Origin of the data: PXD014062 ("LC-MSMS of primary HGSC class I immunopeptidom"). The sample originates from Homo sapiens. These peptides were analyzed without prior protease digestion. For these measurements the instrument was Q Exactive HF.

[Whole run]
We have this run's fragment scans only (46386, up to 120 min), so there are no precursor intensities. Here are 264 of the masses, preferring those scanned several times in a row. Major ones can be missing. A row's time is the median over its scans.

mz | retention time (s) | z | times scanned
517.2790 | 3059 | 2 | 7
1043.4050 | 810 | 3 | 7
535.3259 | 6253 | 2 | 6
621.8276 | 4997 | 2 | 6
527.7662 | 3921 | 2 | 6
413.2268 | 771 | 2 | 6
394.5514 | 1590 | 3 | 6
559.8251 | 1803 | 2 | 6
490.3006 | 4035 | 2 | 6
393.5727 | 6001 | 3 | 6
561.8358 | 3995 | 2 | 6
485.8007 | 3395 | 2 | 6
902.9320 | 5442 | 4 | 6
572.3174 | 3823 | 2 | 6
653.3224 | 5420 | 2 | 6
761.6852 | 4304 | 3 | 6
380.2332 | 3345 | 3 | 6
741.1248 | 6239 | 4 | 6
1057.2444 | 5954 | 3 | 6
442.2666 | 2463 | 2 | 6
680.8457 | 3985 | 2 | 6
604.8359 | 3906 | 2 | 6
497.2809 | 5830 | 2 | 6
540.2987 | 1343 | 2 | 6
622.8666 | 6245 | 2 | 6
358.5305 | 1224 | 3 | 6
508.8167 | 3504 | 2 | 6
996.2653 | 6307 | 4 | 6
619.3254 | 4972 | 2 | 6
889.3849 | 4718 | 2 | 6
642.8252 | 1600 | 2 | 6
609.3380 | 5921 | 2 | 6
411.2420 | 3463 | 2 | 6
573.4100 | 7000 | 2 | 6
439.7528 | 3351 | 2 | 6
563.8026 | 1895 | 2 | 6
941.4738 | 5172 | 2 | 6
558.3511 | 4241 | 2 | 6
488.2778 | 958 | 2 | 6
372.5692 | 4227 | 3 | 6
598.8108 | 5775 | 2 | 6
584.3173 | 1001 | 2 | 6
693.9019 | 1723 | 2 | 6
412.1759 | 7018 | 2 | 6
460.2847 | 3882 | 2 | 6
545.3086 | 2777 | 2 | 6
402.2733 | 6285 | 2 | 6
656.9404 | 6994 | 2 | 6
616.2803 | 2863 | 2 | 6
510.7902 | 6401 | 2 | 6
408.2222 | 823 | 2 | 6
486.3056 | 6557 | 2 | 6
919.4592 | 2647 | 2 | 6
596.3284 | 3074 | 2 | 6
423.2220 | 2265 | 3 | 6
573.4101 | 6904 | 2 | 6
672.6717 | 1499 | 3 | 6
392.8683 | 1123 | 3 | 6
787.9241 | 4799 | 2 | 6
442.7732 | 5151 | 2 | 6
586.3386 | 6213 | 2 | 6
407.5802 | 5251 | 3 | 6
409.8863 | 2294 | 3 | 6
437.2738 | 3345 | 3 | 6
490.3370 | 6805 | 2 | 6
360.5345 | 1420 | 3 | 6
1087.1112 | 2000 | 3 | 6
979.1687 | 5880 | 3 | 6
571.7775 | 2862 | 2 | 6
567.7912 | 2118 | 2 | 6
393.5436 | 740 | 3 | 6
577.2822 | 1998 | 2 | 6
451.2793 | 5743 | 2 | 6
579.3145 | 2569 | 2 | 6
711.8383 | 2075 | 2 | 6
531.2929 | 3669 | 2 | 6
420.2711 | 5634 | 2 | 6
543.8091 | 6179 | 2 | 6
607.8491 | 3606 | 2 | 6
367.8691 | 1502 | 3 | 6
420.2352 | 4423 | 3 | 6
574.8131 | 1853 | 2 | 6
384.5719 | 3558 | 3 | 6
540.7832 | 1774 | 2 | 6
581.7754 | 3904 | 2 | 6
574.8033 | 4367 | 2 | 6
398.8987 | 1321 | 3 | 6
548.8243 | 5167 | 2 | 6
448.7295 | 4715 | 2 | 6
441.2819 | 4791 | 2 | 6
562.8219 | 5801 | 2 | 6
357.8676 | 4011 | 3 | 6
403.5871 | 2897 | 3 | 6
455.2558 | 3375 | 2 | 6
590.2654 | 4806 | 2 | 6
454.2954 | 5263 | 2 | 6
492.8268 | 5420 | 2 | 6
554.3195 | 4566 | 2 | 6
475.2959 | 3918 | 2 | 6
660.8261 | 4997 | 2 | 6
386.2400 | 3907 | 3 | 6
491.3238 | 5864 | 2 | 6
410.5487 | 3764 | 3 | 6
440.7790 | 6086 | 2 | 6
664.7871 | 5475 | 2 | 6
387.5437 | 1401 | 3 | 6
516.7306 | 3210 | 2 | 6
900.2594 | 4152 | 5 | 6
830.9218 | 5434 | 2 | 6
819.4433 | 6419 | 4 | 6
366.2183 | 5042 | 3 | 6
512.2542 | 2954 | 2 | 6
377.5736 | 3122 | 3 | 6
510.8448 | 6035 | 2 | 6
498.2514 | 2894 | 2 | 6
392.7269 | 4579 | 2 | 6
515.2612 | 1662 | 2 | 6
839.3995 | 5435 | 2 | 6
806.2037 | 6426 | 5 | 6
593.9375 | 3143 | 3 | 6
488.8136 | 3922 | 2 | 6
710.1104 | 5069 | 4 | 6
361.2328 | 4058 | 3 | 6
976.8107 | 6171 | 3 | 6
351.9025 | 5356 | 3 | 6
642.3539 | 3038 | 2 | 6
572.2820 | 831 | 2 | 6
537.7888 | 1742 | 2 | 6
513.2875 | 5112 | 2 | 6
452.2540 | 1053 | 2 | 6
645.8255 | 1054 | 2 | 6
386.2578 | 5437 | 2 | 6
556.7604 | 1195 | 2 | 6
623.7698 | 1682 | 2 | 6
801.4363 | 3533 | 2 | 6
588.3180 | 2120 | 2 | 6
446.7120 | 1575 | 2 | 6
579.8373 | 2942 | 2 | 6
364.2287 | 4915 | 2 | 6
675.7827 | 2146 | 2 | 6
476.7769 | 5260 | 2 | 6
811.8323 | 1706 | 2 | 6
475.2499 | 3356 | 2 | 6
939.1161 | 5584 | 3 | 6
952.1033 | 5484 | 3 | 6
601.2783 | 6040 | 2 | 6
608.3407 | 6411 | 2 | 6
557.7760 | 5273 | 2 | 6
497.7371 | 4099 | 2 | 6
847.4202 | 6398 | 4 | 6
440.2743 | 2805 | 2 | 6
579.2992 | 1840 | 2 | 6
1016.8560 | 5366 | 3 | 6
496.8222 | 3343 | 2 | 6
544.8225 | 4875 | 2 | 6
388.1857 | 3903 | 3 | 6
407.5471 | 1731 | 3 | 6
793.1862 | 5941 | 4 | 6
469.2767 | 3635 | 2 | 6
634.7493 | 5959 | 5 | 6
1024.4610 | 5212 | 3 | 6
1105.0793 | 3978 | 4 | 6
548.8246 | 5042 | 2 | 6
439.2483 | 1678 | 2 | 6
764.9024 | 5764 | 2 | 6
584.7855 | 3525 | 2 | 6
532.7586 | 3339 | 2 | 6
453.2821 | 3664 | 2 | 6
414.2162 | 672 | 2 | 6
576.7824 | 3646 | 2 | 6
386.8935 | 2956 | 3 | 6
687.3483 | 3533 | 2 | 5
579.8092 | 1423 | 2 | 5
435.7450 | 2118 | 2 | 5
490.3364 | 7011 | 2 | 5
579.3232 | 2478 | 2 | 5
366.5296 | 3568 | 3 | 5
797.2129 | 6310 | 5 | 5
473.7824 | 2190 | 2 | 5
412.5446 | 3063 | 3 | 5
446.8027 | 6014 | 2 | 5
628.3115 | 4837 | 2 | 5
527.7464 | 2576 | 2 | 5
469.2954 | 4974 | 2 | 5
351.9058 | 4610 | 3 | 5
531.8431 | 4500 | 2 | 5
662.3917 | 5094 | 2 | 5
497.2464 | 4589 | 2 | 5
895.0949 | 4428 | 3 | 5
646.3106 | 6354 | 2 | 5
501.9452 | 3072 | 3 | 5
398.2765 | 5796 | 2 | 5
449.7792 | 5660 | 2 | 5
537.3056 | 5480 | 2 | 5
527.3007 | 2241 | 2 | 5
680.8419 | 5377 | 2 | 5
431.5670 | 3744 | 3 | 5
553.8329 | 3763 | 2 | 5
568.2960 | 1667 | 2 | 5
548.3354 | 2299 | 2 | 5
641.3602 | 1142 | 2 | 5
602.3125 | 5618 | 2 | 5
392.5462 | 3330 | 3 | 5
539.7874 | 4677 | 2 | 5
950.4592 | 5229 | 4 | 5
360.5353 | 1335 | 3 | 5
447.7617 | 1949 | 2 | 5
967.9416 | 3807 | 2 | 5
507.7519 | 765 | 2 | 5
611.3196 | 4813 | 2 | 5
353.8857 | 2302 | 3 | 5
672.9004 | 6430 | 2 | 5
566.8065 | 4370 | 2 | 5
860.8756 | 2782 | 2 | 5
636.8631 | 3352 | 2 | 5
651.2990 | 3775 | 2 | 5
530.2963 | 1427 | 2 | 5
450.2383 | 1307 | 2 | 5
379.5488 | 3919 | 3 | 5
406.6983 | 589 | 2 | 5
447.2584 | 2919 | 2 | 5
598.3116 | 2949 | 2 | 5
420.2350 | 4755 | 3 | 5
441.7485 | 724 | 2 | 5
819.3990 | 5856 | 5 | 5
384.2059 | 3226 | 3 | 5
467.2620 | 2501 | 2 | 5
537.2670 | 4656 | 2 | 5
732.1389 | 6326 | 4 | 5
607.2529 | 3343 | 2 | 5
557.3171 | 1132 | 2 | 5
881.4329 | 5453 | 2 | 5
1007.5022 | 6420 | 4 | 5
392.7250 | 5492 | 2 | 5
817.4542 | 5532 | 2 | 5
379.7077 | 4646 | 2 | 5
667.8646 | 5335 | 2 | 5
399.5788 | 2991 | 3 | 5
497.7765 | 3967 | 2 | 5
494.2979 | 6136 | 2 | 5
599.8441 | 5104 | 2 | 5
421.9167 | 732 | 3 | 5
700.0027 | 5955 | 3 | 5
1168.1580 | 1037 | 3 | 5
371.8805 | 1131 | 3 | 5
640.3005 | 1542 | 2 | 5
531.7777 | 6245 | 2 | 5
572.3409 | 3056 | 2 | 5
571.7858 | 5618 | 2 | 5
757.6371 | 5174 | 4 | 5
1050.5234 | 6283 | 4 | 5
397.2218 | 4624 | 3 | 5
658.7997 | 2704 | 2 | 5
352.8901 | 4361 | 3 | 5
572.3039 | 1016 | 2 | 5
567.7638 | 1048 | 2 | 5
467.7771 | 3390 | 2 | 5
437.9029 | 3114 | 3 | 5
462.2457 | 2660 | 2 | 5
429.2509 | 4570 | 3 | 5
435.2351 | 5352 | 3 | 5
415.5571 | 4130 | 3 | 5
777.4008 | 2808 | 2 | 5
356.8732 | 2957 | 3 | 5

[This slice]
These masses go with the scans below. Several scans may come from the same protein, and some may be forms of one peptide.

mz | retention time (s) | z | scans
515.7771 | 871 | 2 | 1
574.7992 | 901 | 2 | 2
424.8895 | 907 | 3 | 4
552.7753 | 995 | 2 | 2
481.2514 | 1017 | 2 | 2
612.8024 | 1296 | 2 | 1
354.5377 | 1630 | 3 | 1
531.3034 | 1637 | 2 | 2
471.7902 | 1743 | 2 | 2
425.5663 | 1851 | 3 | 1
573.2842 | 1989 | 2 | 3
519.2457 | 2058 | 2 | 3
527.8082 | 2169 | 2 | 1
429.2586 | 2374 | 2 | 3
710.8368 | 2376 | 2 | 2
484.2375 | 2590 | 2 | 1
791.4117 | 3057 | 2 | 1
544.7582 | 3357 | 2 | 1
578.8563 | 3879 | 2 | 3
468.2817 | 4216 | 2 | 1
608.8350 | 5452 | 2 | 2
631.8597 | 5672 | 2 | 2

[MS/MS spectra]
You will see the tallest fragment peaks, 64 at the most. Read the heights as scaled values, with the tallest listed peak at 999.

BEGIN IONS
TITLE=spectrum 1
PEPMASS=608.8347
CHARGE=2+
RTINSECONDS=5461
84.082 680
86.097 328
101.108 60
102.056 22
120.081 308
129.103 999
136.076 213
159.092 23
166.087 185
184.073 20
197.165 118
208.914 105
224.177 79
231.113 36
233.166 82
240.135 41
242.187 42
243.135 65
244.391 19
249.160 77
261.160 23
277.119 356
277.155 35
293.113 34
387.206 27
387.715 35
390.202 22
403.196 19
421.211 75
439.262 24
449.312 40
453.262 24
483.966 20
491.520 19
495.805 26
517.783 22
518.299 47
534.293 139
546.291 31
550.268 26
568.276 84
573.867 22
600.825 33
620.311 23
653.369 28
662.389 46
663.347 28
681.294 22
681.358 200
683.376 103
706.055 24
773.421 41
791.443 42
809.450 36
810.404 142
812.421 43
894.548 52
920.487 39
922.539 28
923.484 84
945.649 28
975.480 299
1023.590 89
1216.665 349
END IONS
Proposed peptide: KLYEKFLEF
Reliability: almost certain
Fragment matches:
* 84.082 = immonium K-NH3
* 86.097 = immonium L/I
* 101.108 = a1
* 102.056 = immonium E
* 120.081 = immonium F
* 136.076 = immonium Y
* 166.087 = y1
* 224.177 = b2-H2O
* 242.187 = b2
* 277.119 = y2-H2O
* 390.202 = y3-H2O
* 403.196 = internal-YEK-H2O
* 421.211 = internal-YEK
* 453.262 = b7-NH3²⁺
* 517.783 = b8-NH3²⁺
* 518.299 = internal-EKFL
* 534.293 = b4
* 568.276 = internal-YEKF
* 662.389 = b5
* 683.376 = y5
* 791.443 = b6-H2O
* 809.450 = b6
* 812.421 = y6
* 894.548 = a7
* 922.539 = b7
* 975.480 = y7
* 1216.665 = precursor

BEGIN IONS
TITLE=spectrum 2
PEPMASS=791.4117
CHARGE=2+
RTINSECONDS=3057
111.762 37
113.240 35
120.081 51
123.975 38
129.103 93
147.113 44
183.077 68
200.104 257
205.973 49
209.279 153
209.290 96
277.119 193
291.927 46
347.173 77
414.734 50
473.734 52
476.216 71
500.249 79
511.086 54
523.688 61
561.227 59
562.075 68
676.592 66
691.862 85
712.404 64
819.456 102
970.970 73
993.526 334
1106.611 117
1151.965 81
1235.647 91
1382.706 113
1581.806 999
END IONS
Proposed peptide: AQFELSSGKEGSLTK
Reliability: highly likely
Fragment matches:
* 120.081 = immonium F
* 129.103 = y1-H2O
* 147.113 = y1
* 183.077 = b2-NH3
* 200.104 = b2
* 347.173 = b3
* 476.216 = b4
* 691.862 = y13²⁺
* 819.456 = y8
* 993.526 = y10
* 1106.611 = y11
* 1235.647 = y12
* 1382.706 = y13
* 1581.806 = precursor

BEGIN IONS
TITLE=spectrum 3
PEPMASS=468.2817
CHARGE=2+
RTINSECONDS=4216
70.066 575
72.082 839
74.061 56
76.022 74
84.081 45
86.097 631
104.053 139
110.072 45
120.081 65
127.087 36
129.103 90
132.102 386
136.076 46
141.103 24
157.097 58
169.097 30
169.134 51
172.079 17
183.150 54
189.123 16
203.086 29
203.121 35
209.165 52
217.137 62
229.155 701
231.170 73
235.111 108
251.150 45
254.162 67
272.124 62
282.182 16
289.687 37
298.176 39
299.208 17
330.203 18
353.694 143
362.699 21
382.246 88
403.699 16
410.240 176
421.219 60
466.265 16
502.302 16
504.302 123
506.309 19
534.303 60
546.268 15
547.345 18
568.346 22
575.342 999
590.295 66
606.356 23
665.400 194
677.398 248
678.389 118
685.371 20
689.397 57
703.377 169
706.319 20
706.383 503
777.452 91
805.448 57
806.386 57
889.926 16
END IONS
Proposed peptide: APLQPVTPL
Reliability: almost certain
Fragment matches:
* 70.066 = immonium P
* 72.082 = immonium V
* 74.061 = immonium T
* 86.097 = immonium L/I
* 132.102 = y1
* 141.103 = a2
* 169.097 = b2
* 229.155 = y2
* 282.182 = b3
* 298.176 = internal-PVT
* 330.203 = y3
* 410.240 = b4
* 606.356 = b6
* 689.397 = b7-H2O
Apparently also in the isolation window: VGDPSVHLL (2+), giving b2 157.097, b3 272.124, y3 382.246, y5 568.346, y6 665.400

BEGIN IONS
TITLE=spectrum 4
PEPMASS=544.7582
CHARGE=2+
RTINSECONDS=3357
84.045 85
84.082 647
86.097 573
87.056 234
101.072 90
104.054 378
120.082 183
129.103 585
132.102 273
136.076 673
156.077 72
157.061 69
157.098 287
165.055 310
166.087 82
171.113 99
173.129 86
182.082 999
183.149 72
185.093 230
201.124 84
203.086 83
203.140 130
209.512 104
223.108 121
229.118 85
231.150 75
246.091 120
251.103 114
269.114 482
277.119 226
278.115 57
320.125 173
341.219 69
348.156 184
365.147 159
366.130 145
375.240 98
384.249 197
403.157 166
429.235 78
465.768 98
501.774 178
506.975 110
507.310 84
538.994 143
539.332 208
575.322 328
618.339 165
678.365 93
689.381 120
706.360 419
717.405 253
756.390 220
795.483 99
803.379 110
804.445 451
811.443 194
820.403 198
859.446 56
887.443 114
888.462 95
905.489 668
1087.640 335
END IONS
Proposed peptide: KVFEAMNSY
Reliability: almost certain
Fragment matches:
* 84.045 = immonium E-H2O
* 84.082 = immonium K-NH3
* 87.056 = immonium N
* 104.054 = immonium M
* 120.082 = immonium F
* 136.076 = immonium Y
* 182.082 = y1
* 251.103 = y2-H2O
* 269.114 = y2
* 348.156 = internal-FEA
* 365.147 = y3-H2O
* 366.130 = y3-NH3
* 375.240 = b3
* 575.322 = b5
* 678.365 = a6
* 706.360 = b6
* 803.379 = b7-NH3
* 820.403 = b7
Apparently also in the isolation window: SPTSVRQMAL (2+), giving y1 132.102, b2 185.093, y2 203.140, y5 618.339, y6 717.405, y7 804.445, b8 887.443, y8 905.489

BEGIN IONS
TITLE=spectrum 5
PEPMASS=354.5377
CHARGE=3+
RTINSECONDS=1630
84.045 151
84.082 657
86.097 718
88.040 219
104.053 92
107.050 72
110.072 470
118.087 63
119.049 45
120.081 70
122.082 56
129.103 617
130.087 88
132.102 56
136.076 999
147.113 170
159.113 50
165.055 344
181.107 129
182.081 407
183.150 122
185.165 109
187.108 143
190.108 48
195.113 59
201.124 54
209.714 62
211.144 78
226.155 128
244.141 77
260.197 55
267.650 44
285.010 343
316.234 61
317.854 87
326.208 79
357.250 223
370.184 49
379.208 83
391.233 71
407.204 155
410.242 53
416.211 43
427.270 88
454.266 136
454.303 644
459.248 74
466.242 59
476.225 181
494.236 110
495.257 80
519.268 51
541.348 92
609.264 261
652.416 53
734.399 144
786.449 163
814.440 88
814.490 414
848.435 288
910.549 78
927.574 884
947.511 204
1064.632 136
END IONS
Proposed peptide: KVAQPKEVY
Reliability: highly likely
Fragment matches:
* 84.045 = immonium E-H2O
* 84.082 = immonium K-NH3
* 136.076 = immonium Y
* 182.081 = y1
* 211.144 = b2-NH3
* 391.233 = b7²⁺
* 410.242 = b4-NH3
* 427.270 = b4
* 652.416 = b6

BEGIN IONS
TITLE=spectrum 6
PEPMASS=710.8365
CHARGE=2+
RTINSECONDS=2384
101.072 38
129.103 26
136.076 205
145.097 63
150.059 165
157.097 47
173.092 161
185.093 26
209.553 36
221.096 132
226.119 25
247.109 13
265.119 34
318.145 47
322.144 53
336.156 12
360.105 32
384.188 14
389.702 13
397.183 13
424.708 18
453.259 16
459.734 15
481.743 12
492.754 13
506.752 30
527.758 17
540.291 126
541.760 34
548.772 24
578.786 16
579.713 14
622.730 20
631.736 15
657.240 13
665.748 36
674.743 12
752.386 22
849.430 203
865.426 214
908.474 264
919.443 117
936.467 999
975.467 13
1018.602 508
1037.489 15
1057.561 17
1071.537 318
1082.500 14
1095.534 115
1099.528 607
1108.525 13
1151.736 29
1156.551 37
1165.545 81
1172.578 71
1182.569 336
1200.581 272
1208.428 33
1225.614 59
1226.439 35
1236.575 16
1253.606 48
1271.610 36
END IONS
Proposed peptide: SPQARPNNAYTAM
Reliability: almost certain
Fragment matches:
* 101.072 = immonium Q
* 136.076 = immonium Y
* 145.097 = internal-TA-CO
* 150.059 = y1
* 157.097 = a2
* 173.092 = internal-TA
* 185.093 = b2
* 221.096 = y2
* 226.119 = internal-PQ
* 247.109 = internal-YT-H2O
* 265.119 = internal-YT
* 318.145 = internal-AYT-H2O
* 322.144 = y3
* 336.156 = internal-AYT
* 384.188 = b4
* 397.183 = internal-PNNA
* 424.708 = b8-NH3²⁺
* 453.259 = internal-PQAR
* 459.734 = b9-H2O²⁺
* 540.291 = b5
* 541.760 = b10-NH3²⁺
* 865.426 = b8
* 908.474 = a9
* 919.443 = b9-NH3
* 936.467 = b9
* 1037.489 = y9
* 1071.537 = a10
* 1082.500 = b10-NH3
* 1099.528 = b10
* 1108.525 = y10
* 1172.578 = a11
* 1182.569 = b11-H2O
* 1200.581 = b11
* 1236.575 = y11
* 1253.606 = b12-H2O
* 1271.610 = b12

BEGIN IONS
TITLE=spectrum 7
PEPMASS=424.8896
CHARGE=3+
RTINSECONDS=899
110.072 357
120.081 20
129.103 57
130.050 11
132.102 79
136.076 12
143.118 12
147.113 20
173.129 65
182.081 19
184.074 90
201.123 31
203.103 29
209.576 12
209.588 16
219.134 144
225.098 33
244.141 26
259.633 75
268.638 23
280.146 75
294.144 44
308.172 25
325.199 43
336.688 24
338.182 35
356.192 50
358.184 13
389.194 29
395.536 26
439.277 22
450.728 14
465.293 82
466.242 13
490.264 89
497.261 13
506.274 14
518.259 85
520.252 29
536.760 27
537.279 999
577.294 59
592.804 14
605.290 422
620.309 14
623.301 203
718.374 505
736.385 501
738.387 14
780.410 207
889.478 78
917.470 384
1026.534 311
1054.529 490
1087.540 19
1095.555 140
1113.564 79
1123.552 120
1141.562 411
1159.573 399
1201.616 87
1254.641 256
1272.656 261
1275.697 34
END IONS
Proposed peptide: APRPDSRHHSL
Reliability: almost certain
Fragment matches:
* 110.072 = immonium H
* 132.102 = y1
* 201.123 = y2-H2O
* 219.134 = y2
* 225.098 = internal-HS
* 244.141 = internal-SR
* 308.172 = b3-NH3
* 325.199 = b3
* 338.182 = y3-H2O
* 356.192 = y3
* 450.728 = b8-NH3²⁺
* 466.242 = internal-PRPD
* 518.259 = internal-SRHH
* 520.252 = b5-NH3
* 537.279 = b5
* 592.804 = y10-NH3²⁺
* 718.374 = y6-H2O
* 736.385 = y6
* 780.410 = b7
* 889.478 = a8
* 917.470 = b8
* 1026.534 = a9
* 1054.529 = b9
* 1087.540 = y9-NH3
* 1113.564 = a10
* 1123.552 = b10-H2O
* 1141.562 = b10
* 1201.616 = y10
* 1272.656 = precursor

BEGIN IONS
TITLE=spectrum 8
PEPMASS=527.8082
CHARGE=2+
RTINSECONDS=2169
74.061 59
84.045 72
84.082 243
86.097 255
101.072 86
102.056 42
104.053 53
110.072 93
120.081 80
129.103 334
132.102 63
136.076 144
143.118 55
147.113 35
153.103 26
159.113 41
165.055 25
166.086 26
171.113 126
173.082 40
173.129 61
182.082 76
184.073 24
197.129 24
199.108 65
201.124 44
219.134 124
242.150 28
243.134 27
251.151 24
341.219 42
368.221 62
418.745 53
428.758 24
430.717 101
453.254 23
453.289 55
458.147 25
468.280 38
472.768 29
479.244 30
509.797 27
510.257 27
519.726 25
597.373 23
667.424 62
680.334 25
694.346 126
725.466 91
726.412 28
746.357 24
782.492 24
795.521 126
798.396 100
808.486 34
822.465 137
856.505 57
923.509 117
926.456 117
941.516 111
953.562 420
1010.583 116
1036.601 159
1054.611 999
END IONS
Proposed peptide: TPMKKHLSL
Reliability: almost certain
Fragment matches:
* 74.061 = a1
* 84.082 = immonium K-NH3
* 86.097 = immonium L/I
* 104.053 = immonium M
* 110.072 = immonium H
* 132.102 = y1
* 171.113 = a2
* 199.108 = b2
* 201.124 = y2-H2O
* 219.134 = y2
* 418.745 = b7²⁺
* 428.758 = y7²⁺
* 453.254 = b8-H2O²⁺
* 468.280 = y8-H2O²⁺
* 597.373 = y5
* 725.466 = y6
* 856.505 = y7
* 923.509 = b8
* 953.562 = y8
* 1054.611 = precursor

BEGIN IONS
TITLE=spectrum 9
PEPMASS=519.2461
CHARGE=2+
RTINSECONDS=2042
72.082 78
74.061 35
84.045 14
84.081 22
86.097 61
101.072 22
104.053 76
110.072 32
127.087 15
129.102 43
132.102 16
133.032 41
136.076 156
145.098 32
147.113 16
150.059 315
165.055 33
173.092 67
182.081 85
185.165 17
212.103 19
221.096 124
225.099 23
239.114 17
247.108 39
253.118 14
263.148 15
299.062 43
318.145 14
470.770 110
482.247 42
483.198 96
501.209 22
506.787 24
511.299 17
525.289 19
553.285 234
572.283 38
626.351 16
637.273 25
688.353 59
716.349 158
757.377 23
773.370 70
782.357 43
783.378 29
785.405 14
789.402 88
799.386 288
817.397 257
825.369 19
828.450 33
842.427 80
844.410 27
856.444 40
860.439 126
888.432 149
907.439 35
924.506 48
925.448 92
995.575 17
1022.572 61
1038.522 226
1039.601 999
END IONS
Compared with scan 6, this peptide measures about 383.18 Da lighter. Shared peaks include that scan's y1 and y2. Moved by the same mass: that scan's b8 to 482.247 (b4 here), b9 to 553.285 (b5 here), b10 to 716.349 (b6 here), b11 to 817.397 (b7 here), b12 to 888.432 (b8 here).
Proposed peptide: RPNNAYTAM
Reliability: almost certain
Fragment matches:
* 74.061 = immonium T
* 104.053 = immonium M
* 136.076 = immonium Y
* 150.059 = y1
* 221.096 = y2
* 482.247 = b4
* 525.289 = a5
* 553.285 = b5
* 688.353 = a6
* 716.349 = b6
* 789.402 = a7
* 799.386 = b7-H2O
* 817.397 = b7
* 860.439 = a8
* 888.432 = b8

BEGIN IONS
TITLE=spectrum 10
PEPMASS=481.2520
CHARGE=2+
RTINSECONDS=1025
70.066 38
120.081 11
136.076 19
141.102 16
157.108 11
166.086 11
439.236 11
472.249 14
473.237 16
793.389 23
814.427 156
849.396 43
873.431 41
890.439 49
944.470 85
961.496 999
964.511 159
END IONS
Proposed peptide: APRNRGSGF
Reliability: more likely than not
Fragment matches:
* 70.066 = immonium P
* 120.081 = immonium F
* 141.102 = a2
* 166.086 = y1
* 439.236 = b4
* 472.249 = precursor-H2O²⁺
* 873.431 = y8-NH3
* 961.496 = precursor

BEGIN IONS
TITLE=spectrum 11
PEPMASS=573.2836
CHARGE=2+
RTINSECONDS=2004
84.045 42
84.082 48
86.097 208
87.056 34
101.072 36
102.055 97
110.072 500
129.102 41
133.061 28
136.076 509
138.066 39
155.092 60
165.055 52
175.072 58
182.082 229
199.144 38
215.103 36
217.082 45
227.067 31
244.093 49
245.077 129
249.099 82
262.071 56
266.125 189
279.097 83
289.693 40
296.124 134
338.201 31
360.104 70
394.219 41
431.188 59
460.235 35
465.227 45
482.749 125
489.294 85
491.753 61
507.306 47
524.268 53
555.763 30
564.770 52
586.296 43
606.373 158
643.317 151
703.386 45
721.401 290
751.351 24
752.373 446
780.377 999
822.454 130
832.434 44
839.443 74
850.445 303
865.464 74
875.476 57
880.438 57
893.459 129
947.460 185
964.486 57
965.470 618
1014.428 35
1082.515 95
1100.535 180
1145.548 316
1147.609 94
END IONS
Proposed peptide: HQKLVDENY
Reliability: almost certain
Fragment matches:
* 84.045 = immonium E-H2O
* 84.082 = immonium K-NH3
* 86.097 = immonium L/I
* 87.056 = immonium N
* 101.072 = immonium Q
* 102.055 = immonium E
* 110.072 = immonium H
* 136.076 = immonium Y
* 182.082 = y1
* 215.103 = internal-VD
* 217.082 = internal-DE-CO
* 227.067 = internal-DE-H2O
* 244.093 = internal-EN
* 245.077 = internal-DE
* 249.099 = b2-NH3
* 266.125 = b2
* 279.097 = y2-NH3
* 296.124 = y2
* 394.219 = b3
* 482.749 = b8²⁺
* 489.294 = b4-H2O
* 507.306 = b4
* 564.770 = precursor-NH3²⁺
* 606.373 = b5
* 703.386 = b6-H2O
* 721.401 = b6
* 822.454 = a7
* 832.434 = b7-H2O
* 850.445 = b7
* 880.438 = y7
* 947.460 = b8-NH3
* 964.486 = b8

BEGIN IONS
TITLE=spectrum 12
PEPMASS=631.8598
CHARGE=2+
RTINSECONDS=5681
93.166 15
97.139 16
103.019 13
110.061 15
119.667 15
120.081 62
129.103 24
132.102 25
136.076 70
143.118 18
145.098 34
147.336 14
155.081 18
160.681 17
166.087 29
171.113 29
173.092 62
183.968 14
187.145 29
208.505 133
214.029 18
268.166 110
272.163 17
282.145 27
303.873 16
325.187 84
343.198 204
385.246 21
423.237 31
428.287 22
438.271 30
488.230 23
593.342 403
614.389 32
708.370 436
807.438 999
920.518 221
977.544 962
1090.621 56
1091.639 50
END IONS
Proposed peptide: ATIGIVDGIFTR
Reliability: almost certain
Fragment matches:
* 120.081 = immonium F
* 143.118 = internal-IG-CO
* 145.098 = a2
* 155.081 = b2-H2O
* 171.113 = internal-IG
* 173.092 = b2
* 268.166 = b3-H2O
* 272.163 = internal-TIG
* 325.187 = b4-H2O
* 343.198 = b4
* 385.246 = internal-TIGI
* 423.237 = y3
* 438.271 = b5-H2O
* 593.342 = y5
* 708.370 = y6
* 807.438 = y7
* 920.518 = y8
* 977.544 = y9
* 1090.621 = y10

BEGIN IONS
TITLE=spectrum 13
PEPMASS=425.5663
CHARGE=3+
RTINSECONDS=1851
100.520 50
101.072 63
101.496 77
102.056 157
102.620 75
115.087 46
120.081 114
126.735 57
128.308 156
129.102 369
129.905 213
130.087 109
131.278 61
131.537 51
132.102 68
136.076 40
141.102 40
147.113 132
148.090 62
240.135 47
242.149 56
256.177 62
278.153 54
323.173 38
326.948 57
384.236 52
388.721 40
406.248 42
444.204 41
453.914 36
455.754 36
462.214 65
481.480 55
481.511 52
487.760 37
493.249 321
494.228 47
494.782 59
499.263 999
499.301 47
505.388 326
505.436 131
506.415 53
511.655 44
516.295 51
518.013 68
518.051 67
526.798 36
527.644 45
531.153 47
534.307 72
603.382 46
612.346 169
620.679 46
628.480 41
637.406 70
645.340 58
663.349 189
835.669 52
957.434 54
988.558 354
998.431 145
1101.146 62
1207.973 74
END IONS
Proposed peptide: RVQDLEQKMK
Reliability: almost certain
Fragment matches:
* 101.072 = immonium Q
* 102.056 = immonium E
* 120.081 = b2-NH3²⁺
* 129.102 = y1-H2O
* 130.087 = y1-NH3
* 147.113 = y1
* 256.177 = b2
* 278.153 = y2
* 323.173 = y5-H2O²⁺
* 384.236 = b3
* 388.721 = y6²⁺
* 406.248 = y3
* 499.263 = b4
* 516.295 = y4-H2O
* 534.307 = y4
* 612.346 = b5
* 645.340 = y5-H2O
* 663.349 = y5

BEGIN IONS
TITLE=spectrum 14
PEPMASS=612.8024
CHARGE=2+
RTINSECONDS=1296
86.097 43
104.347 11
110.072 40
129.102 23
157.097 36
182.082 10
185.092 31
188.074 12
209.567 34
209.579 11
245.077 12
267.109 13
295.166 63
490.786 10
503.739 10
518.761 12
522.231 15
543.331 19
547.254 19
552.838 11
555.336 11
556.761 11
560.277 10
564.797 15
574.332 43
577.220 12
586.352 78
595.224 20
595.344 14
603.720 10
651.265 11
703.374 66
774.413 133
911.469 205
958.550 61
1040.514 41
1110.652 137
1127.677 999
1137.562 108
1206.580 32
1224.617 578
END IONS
Proposed peptide: SPEHAEARQSL
Reliability: almost certain
Fragment matches:
* 86.097 = immonium L/I
* 110.072 = immonium H
* 157.097 = a2
* 185.092 = b2
* 503.739 = b9²⁺
* 522.231 = b5
* 547.254 = b10²⁺
* 560.277 = y10-H2O²⁺
* 574.332 = y5
* 703.374 = y6
* 774.413 = y7
* 911.469 = y8
* 1040.514 = y9
* 1137.562 = y10

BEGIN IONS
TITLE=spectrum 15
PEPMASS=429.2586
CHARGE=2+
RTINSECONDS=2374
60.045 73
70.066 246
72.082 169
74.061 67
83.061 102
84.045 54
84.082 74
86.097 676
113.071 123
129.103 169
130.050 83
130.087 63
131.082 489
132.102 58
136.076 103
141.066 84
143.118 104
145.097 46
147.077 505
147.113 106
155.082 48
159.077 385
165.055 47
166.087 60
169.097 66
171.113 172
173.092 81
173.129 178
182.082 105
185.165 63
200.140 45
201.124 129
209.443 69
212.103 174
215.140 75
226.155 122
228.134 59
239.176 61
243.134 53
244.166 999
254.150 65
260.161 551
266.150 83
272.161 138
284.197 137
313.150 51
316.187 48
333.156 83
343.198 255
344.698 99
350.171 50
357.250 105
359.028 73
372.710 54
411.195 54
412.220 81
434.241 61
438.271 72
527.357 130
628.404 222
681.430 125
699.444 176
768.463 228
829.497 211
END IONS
Proposed peptide: ASATVAIPK
Reliability: almost certain
Fragment matches:
* 60.045 = immonium S
* 70.066 = immonium P
* 72.082 = immonium V
* 74.061 = immonium T
* 84.082 = immonium K-NH3
* 86.097 = immonium L/I
* 129.103 = y1-H2O
* 130.087 = y1-NH3
* 131.082 = a2
* 141.066 = b2-H2O
* 143.118 = internal-VA-CO
* 145.097 = internal-AT-CO
* 147.113 = y1
* 155.082 = internal-AT-H2O
* 159.077 = b2
* 171.113 = internal-VA
* 173.092 = internal-AT
* 173.129 = internal-TV-CO
* 201.124 = internal-TV
* 212.103 = b3-H2O
* 226.155 = y2-H2O
* 244.166 = y2
* 254.150 = internal-ATV-H2O
* 272.161 = internal-ATV
* 284.197 = internal-VAI
* 313.150 = b4-H2O
* 343.198 = internal-ATVA
* 357.250 = y3
* 412.220 = b5-H2O
* 527.357 = y5
* 628.404 = y6
* 681.430 = y7-H2O
* 699.444 = y7
* 768.463 = y8-H2O

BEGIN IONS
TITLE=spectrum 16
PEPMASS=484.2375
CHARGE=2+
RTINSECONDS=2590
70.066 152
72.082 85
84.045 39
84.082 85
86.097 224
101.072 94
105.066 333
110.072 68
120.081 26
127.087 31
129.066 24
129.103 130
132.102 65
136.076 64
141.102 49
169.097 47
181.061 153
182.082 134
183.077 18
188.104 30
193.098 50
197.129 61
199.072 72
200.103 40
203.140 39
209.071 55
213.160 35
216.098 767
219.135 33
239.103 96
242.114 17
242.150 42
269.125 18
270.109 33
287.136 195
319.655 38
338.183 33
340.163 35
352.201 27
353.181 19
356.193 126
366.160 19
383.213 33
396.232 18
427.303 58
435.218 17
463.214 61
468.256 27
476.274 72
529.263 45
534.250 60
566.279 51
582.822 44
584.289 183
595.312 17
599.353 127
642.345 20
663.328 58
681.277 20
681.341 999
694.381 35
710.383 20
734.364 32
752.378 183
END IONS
Proposed peptide: SQAPPMHSL
Reliability: almost certain
Fragment matches:
* 70.066 = immonium P
* 84.045 = immonium Q-NH3
* 86.097 = immonium L/I
* 101.072 = immonium Q
* 110.072 = immonium H
* 132.102 = y1
* 141.102 = internal-AP-CO
* 169.097 = internal-AP
* 188.104 = a2
* 199.072 = b2-NH3
* 200.103 = internal-QA
* 216.098 = b2
* 219.135 = y2
* 269.125 = b3-H2O
* 270.109 = b3-NH3
* 287.136 = b3
* 338.183 = y3-H2O
* 356.193 = y3
* 366.160 = internal-PMH
* 463.214 = internal-PPMH
* 566.279 = y5-H2O
* 584.289 = y5
* 663.328 = y6-H2O
* 681.341 = y6
* 734.364 = y7-H2O
* 752.378 = y7

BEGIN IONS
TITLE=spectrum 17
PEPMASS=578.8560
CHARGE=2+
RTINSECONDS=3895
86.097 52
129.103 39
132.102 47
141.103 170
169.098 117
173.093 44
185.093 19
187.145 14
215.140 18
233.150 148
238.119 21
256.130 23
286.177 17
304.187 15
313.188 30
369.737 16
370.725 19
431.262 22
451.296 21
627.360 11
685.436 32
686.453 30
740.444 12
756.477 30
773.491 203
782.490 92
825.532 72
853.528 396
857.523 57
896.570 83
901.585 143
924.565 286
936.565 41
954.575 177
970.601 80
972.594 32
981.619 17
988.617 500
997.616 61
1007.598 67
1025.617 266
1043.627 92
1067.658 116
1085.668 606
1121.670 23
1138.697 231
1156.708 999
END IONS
Proposed peptide: APSKSRLLATL
Reliability: almost certain
Fragment matches:
* 86.097 = immonium L/I
* 132.102 = y1
* 141.103 = a2
* 169.098 = b2
* 173.093 = internal-AT
* 185.093 = internal-PS
* 215.140 = y2-H2O
* 233.150 = y2
* 238.119 = b3-H2O
* 256.130 = b3
* 286.177 = y3-H2O
* 304.187 = y3
* 313.188 = internal-PSK
* 370.725 = b7²⁺
* 451.296 = y8²⁺
* 627.360 = b6
* 686.453 = y6
* 740.444 = b7
* 773.491 = y7
* 825.532 = a8
* 853.528 = b8
* 896.570 = a9
* 901.585 = y8
* 924.565 = b9
* 970.601 = y9-H2O
* 988.617 = y9
* 997.616 = a10
* 1007.598 = b10-H2O
* 1025.617 = b10
* 1067.658 = y10-H2O
* 1085.668 = y10
* 1156.708 = precursor

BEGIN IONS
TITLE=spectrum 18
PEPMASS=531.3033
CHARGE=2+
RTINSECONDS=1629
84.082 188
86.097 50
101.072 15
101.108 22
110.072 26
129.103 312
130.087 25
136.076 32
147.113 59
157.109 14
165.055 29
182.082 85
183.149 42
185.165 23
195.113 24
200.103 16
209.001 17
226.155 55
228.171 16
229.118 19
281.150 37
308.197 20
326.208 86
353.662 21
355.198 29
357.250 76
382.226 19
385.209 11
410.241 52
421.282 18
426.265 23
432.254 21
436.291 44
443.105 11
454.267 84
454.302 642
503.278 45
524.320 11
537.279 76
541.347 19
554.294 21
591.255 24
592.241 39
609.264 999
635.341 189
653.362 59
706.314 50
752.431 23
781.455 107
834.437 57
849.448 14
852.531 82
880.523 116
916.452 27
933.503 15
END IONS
Proposed peptide: KVAQPKEVY
Reliability: almost certain
Fragment matches:
* 84.082 = immonium K-NH3
* 101.072 = immonium Q
* 101.108 = a1
* 136.076 = immonium Y
* 182.082 = y1
* 228.171 = b2
* 281.150 = y2
* 382.226 = b7-H2O²⁺
* 410.241 = b4-NH3
* 432.254 = b8-NH3²⁺
* 524.320 = b5
* 635.341 = y5
* 781.455 = b7
* 834.437 = y7
* 852.531 = a8
* 880.523 = b8
* 933.503 = y8
Apparently also in the isolation window: RSYSDPPLK (2+), giving y1 147.113, y3 357.250, y4 454.302, b5 609.264, b6 706.314, b8 916.452

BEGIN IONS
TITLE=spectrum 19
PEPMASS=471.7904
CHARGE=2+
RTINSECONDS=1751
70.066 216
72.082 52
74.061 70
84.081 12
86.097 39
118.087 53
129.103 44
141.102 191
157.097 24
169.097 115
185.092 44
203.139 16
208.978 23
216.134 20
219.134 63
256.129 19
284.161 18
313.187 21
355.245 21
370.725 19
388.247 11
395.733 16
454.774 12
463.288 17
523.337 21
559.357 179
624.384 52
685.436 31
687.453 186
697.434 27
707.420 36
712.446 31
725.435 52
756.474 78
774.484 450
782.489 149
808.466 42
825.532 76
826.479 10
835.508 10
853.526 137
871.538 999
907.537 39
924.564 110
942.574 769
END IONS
Compared with scan 17, this peptide measures about 214.13 Da lighter. Shared peaks include that scan's b2, b3, b7²⁺ and b8. Shifted by that mass: scan 17's y7 to 559.357 (y5 here), y8 to 687.453 (y6 here), y9 to 774.484 (y7 here), y10 to 871.538 (y8 here).
Proposed peptide: APSKSRLLA
Reliability: almost certain
Fragment matches:
* 70.066 = immonium P
* 84.081 = immonium K-NH3
* 86.097 = immonium L/I
* 141.102 = a2
* 157.097 = internal-PS-CO
* 169.097 = b2
* 185.092 = internal-PS
* 203.139 = y2
* 216.134 = internal-SK
* 256.129 = b3
* 313.187 = internal-PSK
* 370.725 = b7²⁺
* 559.357 = y5
* 687.453 = y6
* 756.474 = y7-H2O
* 774.484 = y7
* 825.532 = a8
* 835.508 = b8-H2O
* 853.526 = b8
* 871.538 = y8
* 942.574 = precursor

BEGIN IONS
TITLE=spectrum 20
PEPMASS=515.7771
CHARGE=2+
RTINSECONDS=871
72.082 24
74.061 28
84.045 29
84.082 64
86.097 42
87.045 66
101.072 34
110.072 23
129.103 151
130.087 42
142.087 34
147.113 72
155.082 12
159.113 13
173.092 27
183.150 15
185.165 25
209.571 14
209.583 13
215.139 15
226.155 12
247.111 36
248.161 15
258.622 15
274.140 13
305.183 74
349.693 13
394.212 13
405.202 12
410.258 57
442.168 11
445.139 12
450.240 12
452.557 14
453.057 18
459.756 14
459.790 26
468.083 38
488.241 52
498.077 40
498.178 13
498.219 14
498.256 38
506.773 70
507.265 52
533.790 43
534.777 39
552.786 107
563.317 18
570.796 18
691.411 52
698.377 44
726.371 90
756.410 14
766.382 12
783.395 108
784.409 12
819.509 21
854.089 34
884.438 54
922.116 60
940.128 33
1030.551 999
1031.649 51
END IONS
Proposed peptide: RCQQPIGTK
Reliability: highly likely
Fragment matches:
* 74.061 = immonium T
* 84.045 = immonium Q-NH3
* 84.082 = immonium K-NH3
* 86.097 = immonium L/I
* 101.072 = immonium Q
* 129.103 = y1-H2O
* 130.087 = y1-NH3
* 147.113 = y1
* 248.161 = y2
* 258.622 = b4²⁺
* 305.183 = y3
* 506.773 = precursor-H2O²⁺
* 507.265 = precursor-NH3²⁺
* 698.377 = a6
* 726.371 = b6
* 783.395 = b7
* 884.438 = b8
* 1030.551 = precursor

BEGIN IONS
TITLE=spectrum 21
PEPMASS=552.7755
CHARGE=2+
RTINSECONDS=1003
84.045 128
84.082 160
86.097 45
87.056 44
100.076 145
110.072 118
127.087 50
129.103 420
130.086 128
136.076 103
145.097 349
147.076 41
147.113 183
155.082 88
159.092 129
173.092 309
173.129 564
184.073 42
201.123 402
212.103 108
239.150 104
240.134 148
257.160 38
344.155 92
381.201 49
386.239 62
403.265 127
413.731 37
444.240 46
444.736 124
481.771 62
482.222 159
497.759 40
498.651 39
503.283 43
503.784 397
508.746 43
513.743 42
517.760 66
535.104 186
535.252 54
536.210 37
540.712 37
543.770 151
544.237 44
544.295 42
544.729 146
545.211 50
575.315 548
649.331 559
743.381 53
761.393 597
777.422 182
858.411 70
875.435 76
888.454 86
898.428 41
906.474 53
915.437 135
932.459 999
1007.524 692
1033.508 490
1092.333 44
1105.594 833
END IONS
Proposed peptide: ATGNWGDQKK
Reliability: almost certain
Fragment matches:
* 84.045 = immonium Q-NH3
* 84.082 = immonium K-NH3
* 87.056 = immonium N
* 129.103 = y1-H2O
* 130.086 = y1-NH3
* 145.097 = a2
* 147.113 = y1
* 155.082 = b2-H2O
* 159.092 = immonium W
* 173.092 = b2
* 212.103 = b3-H2O
* 257.160 = internal-QK
* 344.155 = b4
* 381.201 = y6²⁺
* 386.239 = y3-NH3
* 403.265 = y3
* 508.746 = y9-NH3²⁺
* 543.770 = precursor-H2O²⁺
* 575.315 = y5
* 743.381 = y6-H2O
* 761.393 = y6
* 858.411 = y7-NH3
* 875.435 = y7
* 915.437 = y8-NH3
* 932.459 = y8
* 1033.508 = y9

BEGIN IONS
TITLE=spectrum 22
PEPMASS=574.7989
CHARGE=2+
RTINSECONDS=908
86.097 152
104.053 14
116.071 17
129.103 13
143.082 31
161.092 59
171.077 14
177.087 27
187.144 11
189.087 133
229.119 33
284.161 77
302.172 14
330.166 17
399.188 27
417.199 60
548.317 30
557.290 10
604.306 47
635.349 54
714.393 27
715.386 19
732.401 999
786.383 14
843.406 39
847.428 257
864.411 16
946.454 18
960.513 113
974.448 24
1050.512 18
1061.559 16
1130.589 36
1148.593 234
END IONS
Proposed peptide: STIDPSGTRSK
Reliability: almost certain
Fragment matches:
* 86.097 = immonium L/I
* 129.103 = y1-H2O
* 161.092 = a2
* 171.077 = b2-H2O
* 189.087 = b2
* 229.119 = internal-ID
* 284.161 = b3-H2O
* 302.172 = b3
* 330.166 = internal-TID
* 399.188 = b4-H2O
* 417.199 = b4
* 548.317 = y5
* 635.349 = y6
* 714.393 = y7-H2O
* 732.401 = y7
* 847.428 = y8
* 960.513 = y9
* 1061.559 = y10
* 1148.593 = precursor

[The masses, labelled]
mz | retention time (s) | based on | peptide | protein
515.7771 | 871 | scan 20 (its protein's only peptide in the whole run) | RCQQPIGTK | FHL2 (rests on one peptide)
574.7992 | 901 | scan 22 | STIDPSGTRSK | LRIF1
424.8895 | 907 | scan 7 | APRPDSRHHSL | TSEN34
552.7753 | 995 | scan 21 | ATGNWGDQKK | POLR2B
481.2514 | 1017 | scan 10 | APRNRGSGF (uncertain) | YTHDF2, if the peptide is right
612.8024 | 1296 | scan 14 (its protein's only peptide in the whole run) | SPEHAEARQSL | BRAT1 (rests on one peptide)
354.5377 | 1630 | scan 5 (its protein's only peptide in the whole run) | KVAQPKEVY | HNRNPDL (or a close relative) (rests on one peptide)
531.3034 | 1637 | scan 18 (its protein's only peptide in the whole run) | KVAQPKEVY | HNRNPDL (or a close relative) (rests on one peptide)
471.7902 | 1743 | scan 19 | APSKSRLLA | C4A (or a close relative)
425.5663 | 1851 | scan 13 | RVQDLEQKMK | STAT3
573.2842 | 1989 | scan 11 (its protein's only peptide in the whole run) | HQKLVDENY | MNS1 (rests on one peptide)
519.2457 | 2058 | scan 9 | RPNNAYTAM | YTHDF2
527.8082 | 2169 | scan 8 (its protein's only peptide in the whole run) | TPMKKHLSL | HYCC2 (rests on one peptide)
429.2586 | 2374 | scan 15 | ASATVAIPK | HDLBP
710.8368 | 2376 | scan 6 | SPQARPNNAYTAM | YTHDF2
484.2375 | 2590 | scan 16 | SQAPPMHSL | CTTNBP2
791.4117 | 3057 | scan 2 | AQFELSSGKEGSLTK | CRNKL1
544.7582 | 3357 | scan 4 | KVFEAMNSY | C4A (or a close relative)
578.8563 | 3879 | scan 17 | APSKSRLLATL | C4A (or a close relative)
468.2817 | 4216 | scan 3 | APLQPVTPL | C4A (or a close relative)
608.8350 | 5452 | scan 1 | KLYEKFLEF | CRNKL1
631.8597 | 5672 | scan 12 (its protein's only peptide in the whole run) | ATIGIVDGIFTR | MSH3 (rests on one peptide)

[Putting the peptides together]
- Scans 1 and 2: 2 peptides of Crooked neck-like protein 1 (CRNKL1, Q9BZJ0). These scans cover residues 627-635 and 716-730 of its 848 residues.
- Scans 3, 4, 17 and 19: 4 peptides of Complement C4-A (C4A, P0C0L4). These scans cover residues 623-631, 1433-1441 and 1572-1582 of its 1744 residues. Each could also come from a close relative.
- Scans 6 and 9: 2 peptides of YTH domain-containing family protein 2 (YTHDF2, Q9Y5A9). These scans cover residues 39-51 of its 579 residues. Scan 10 may belong here too.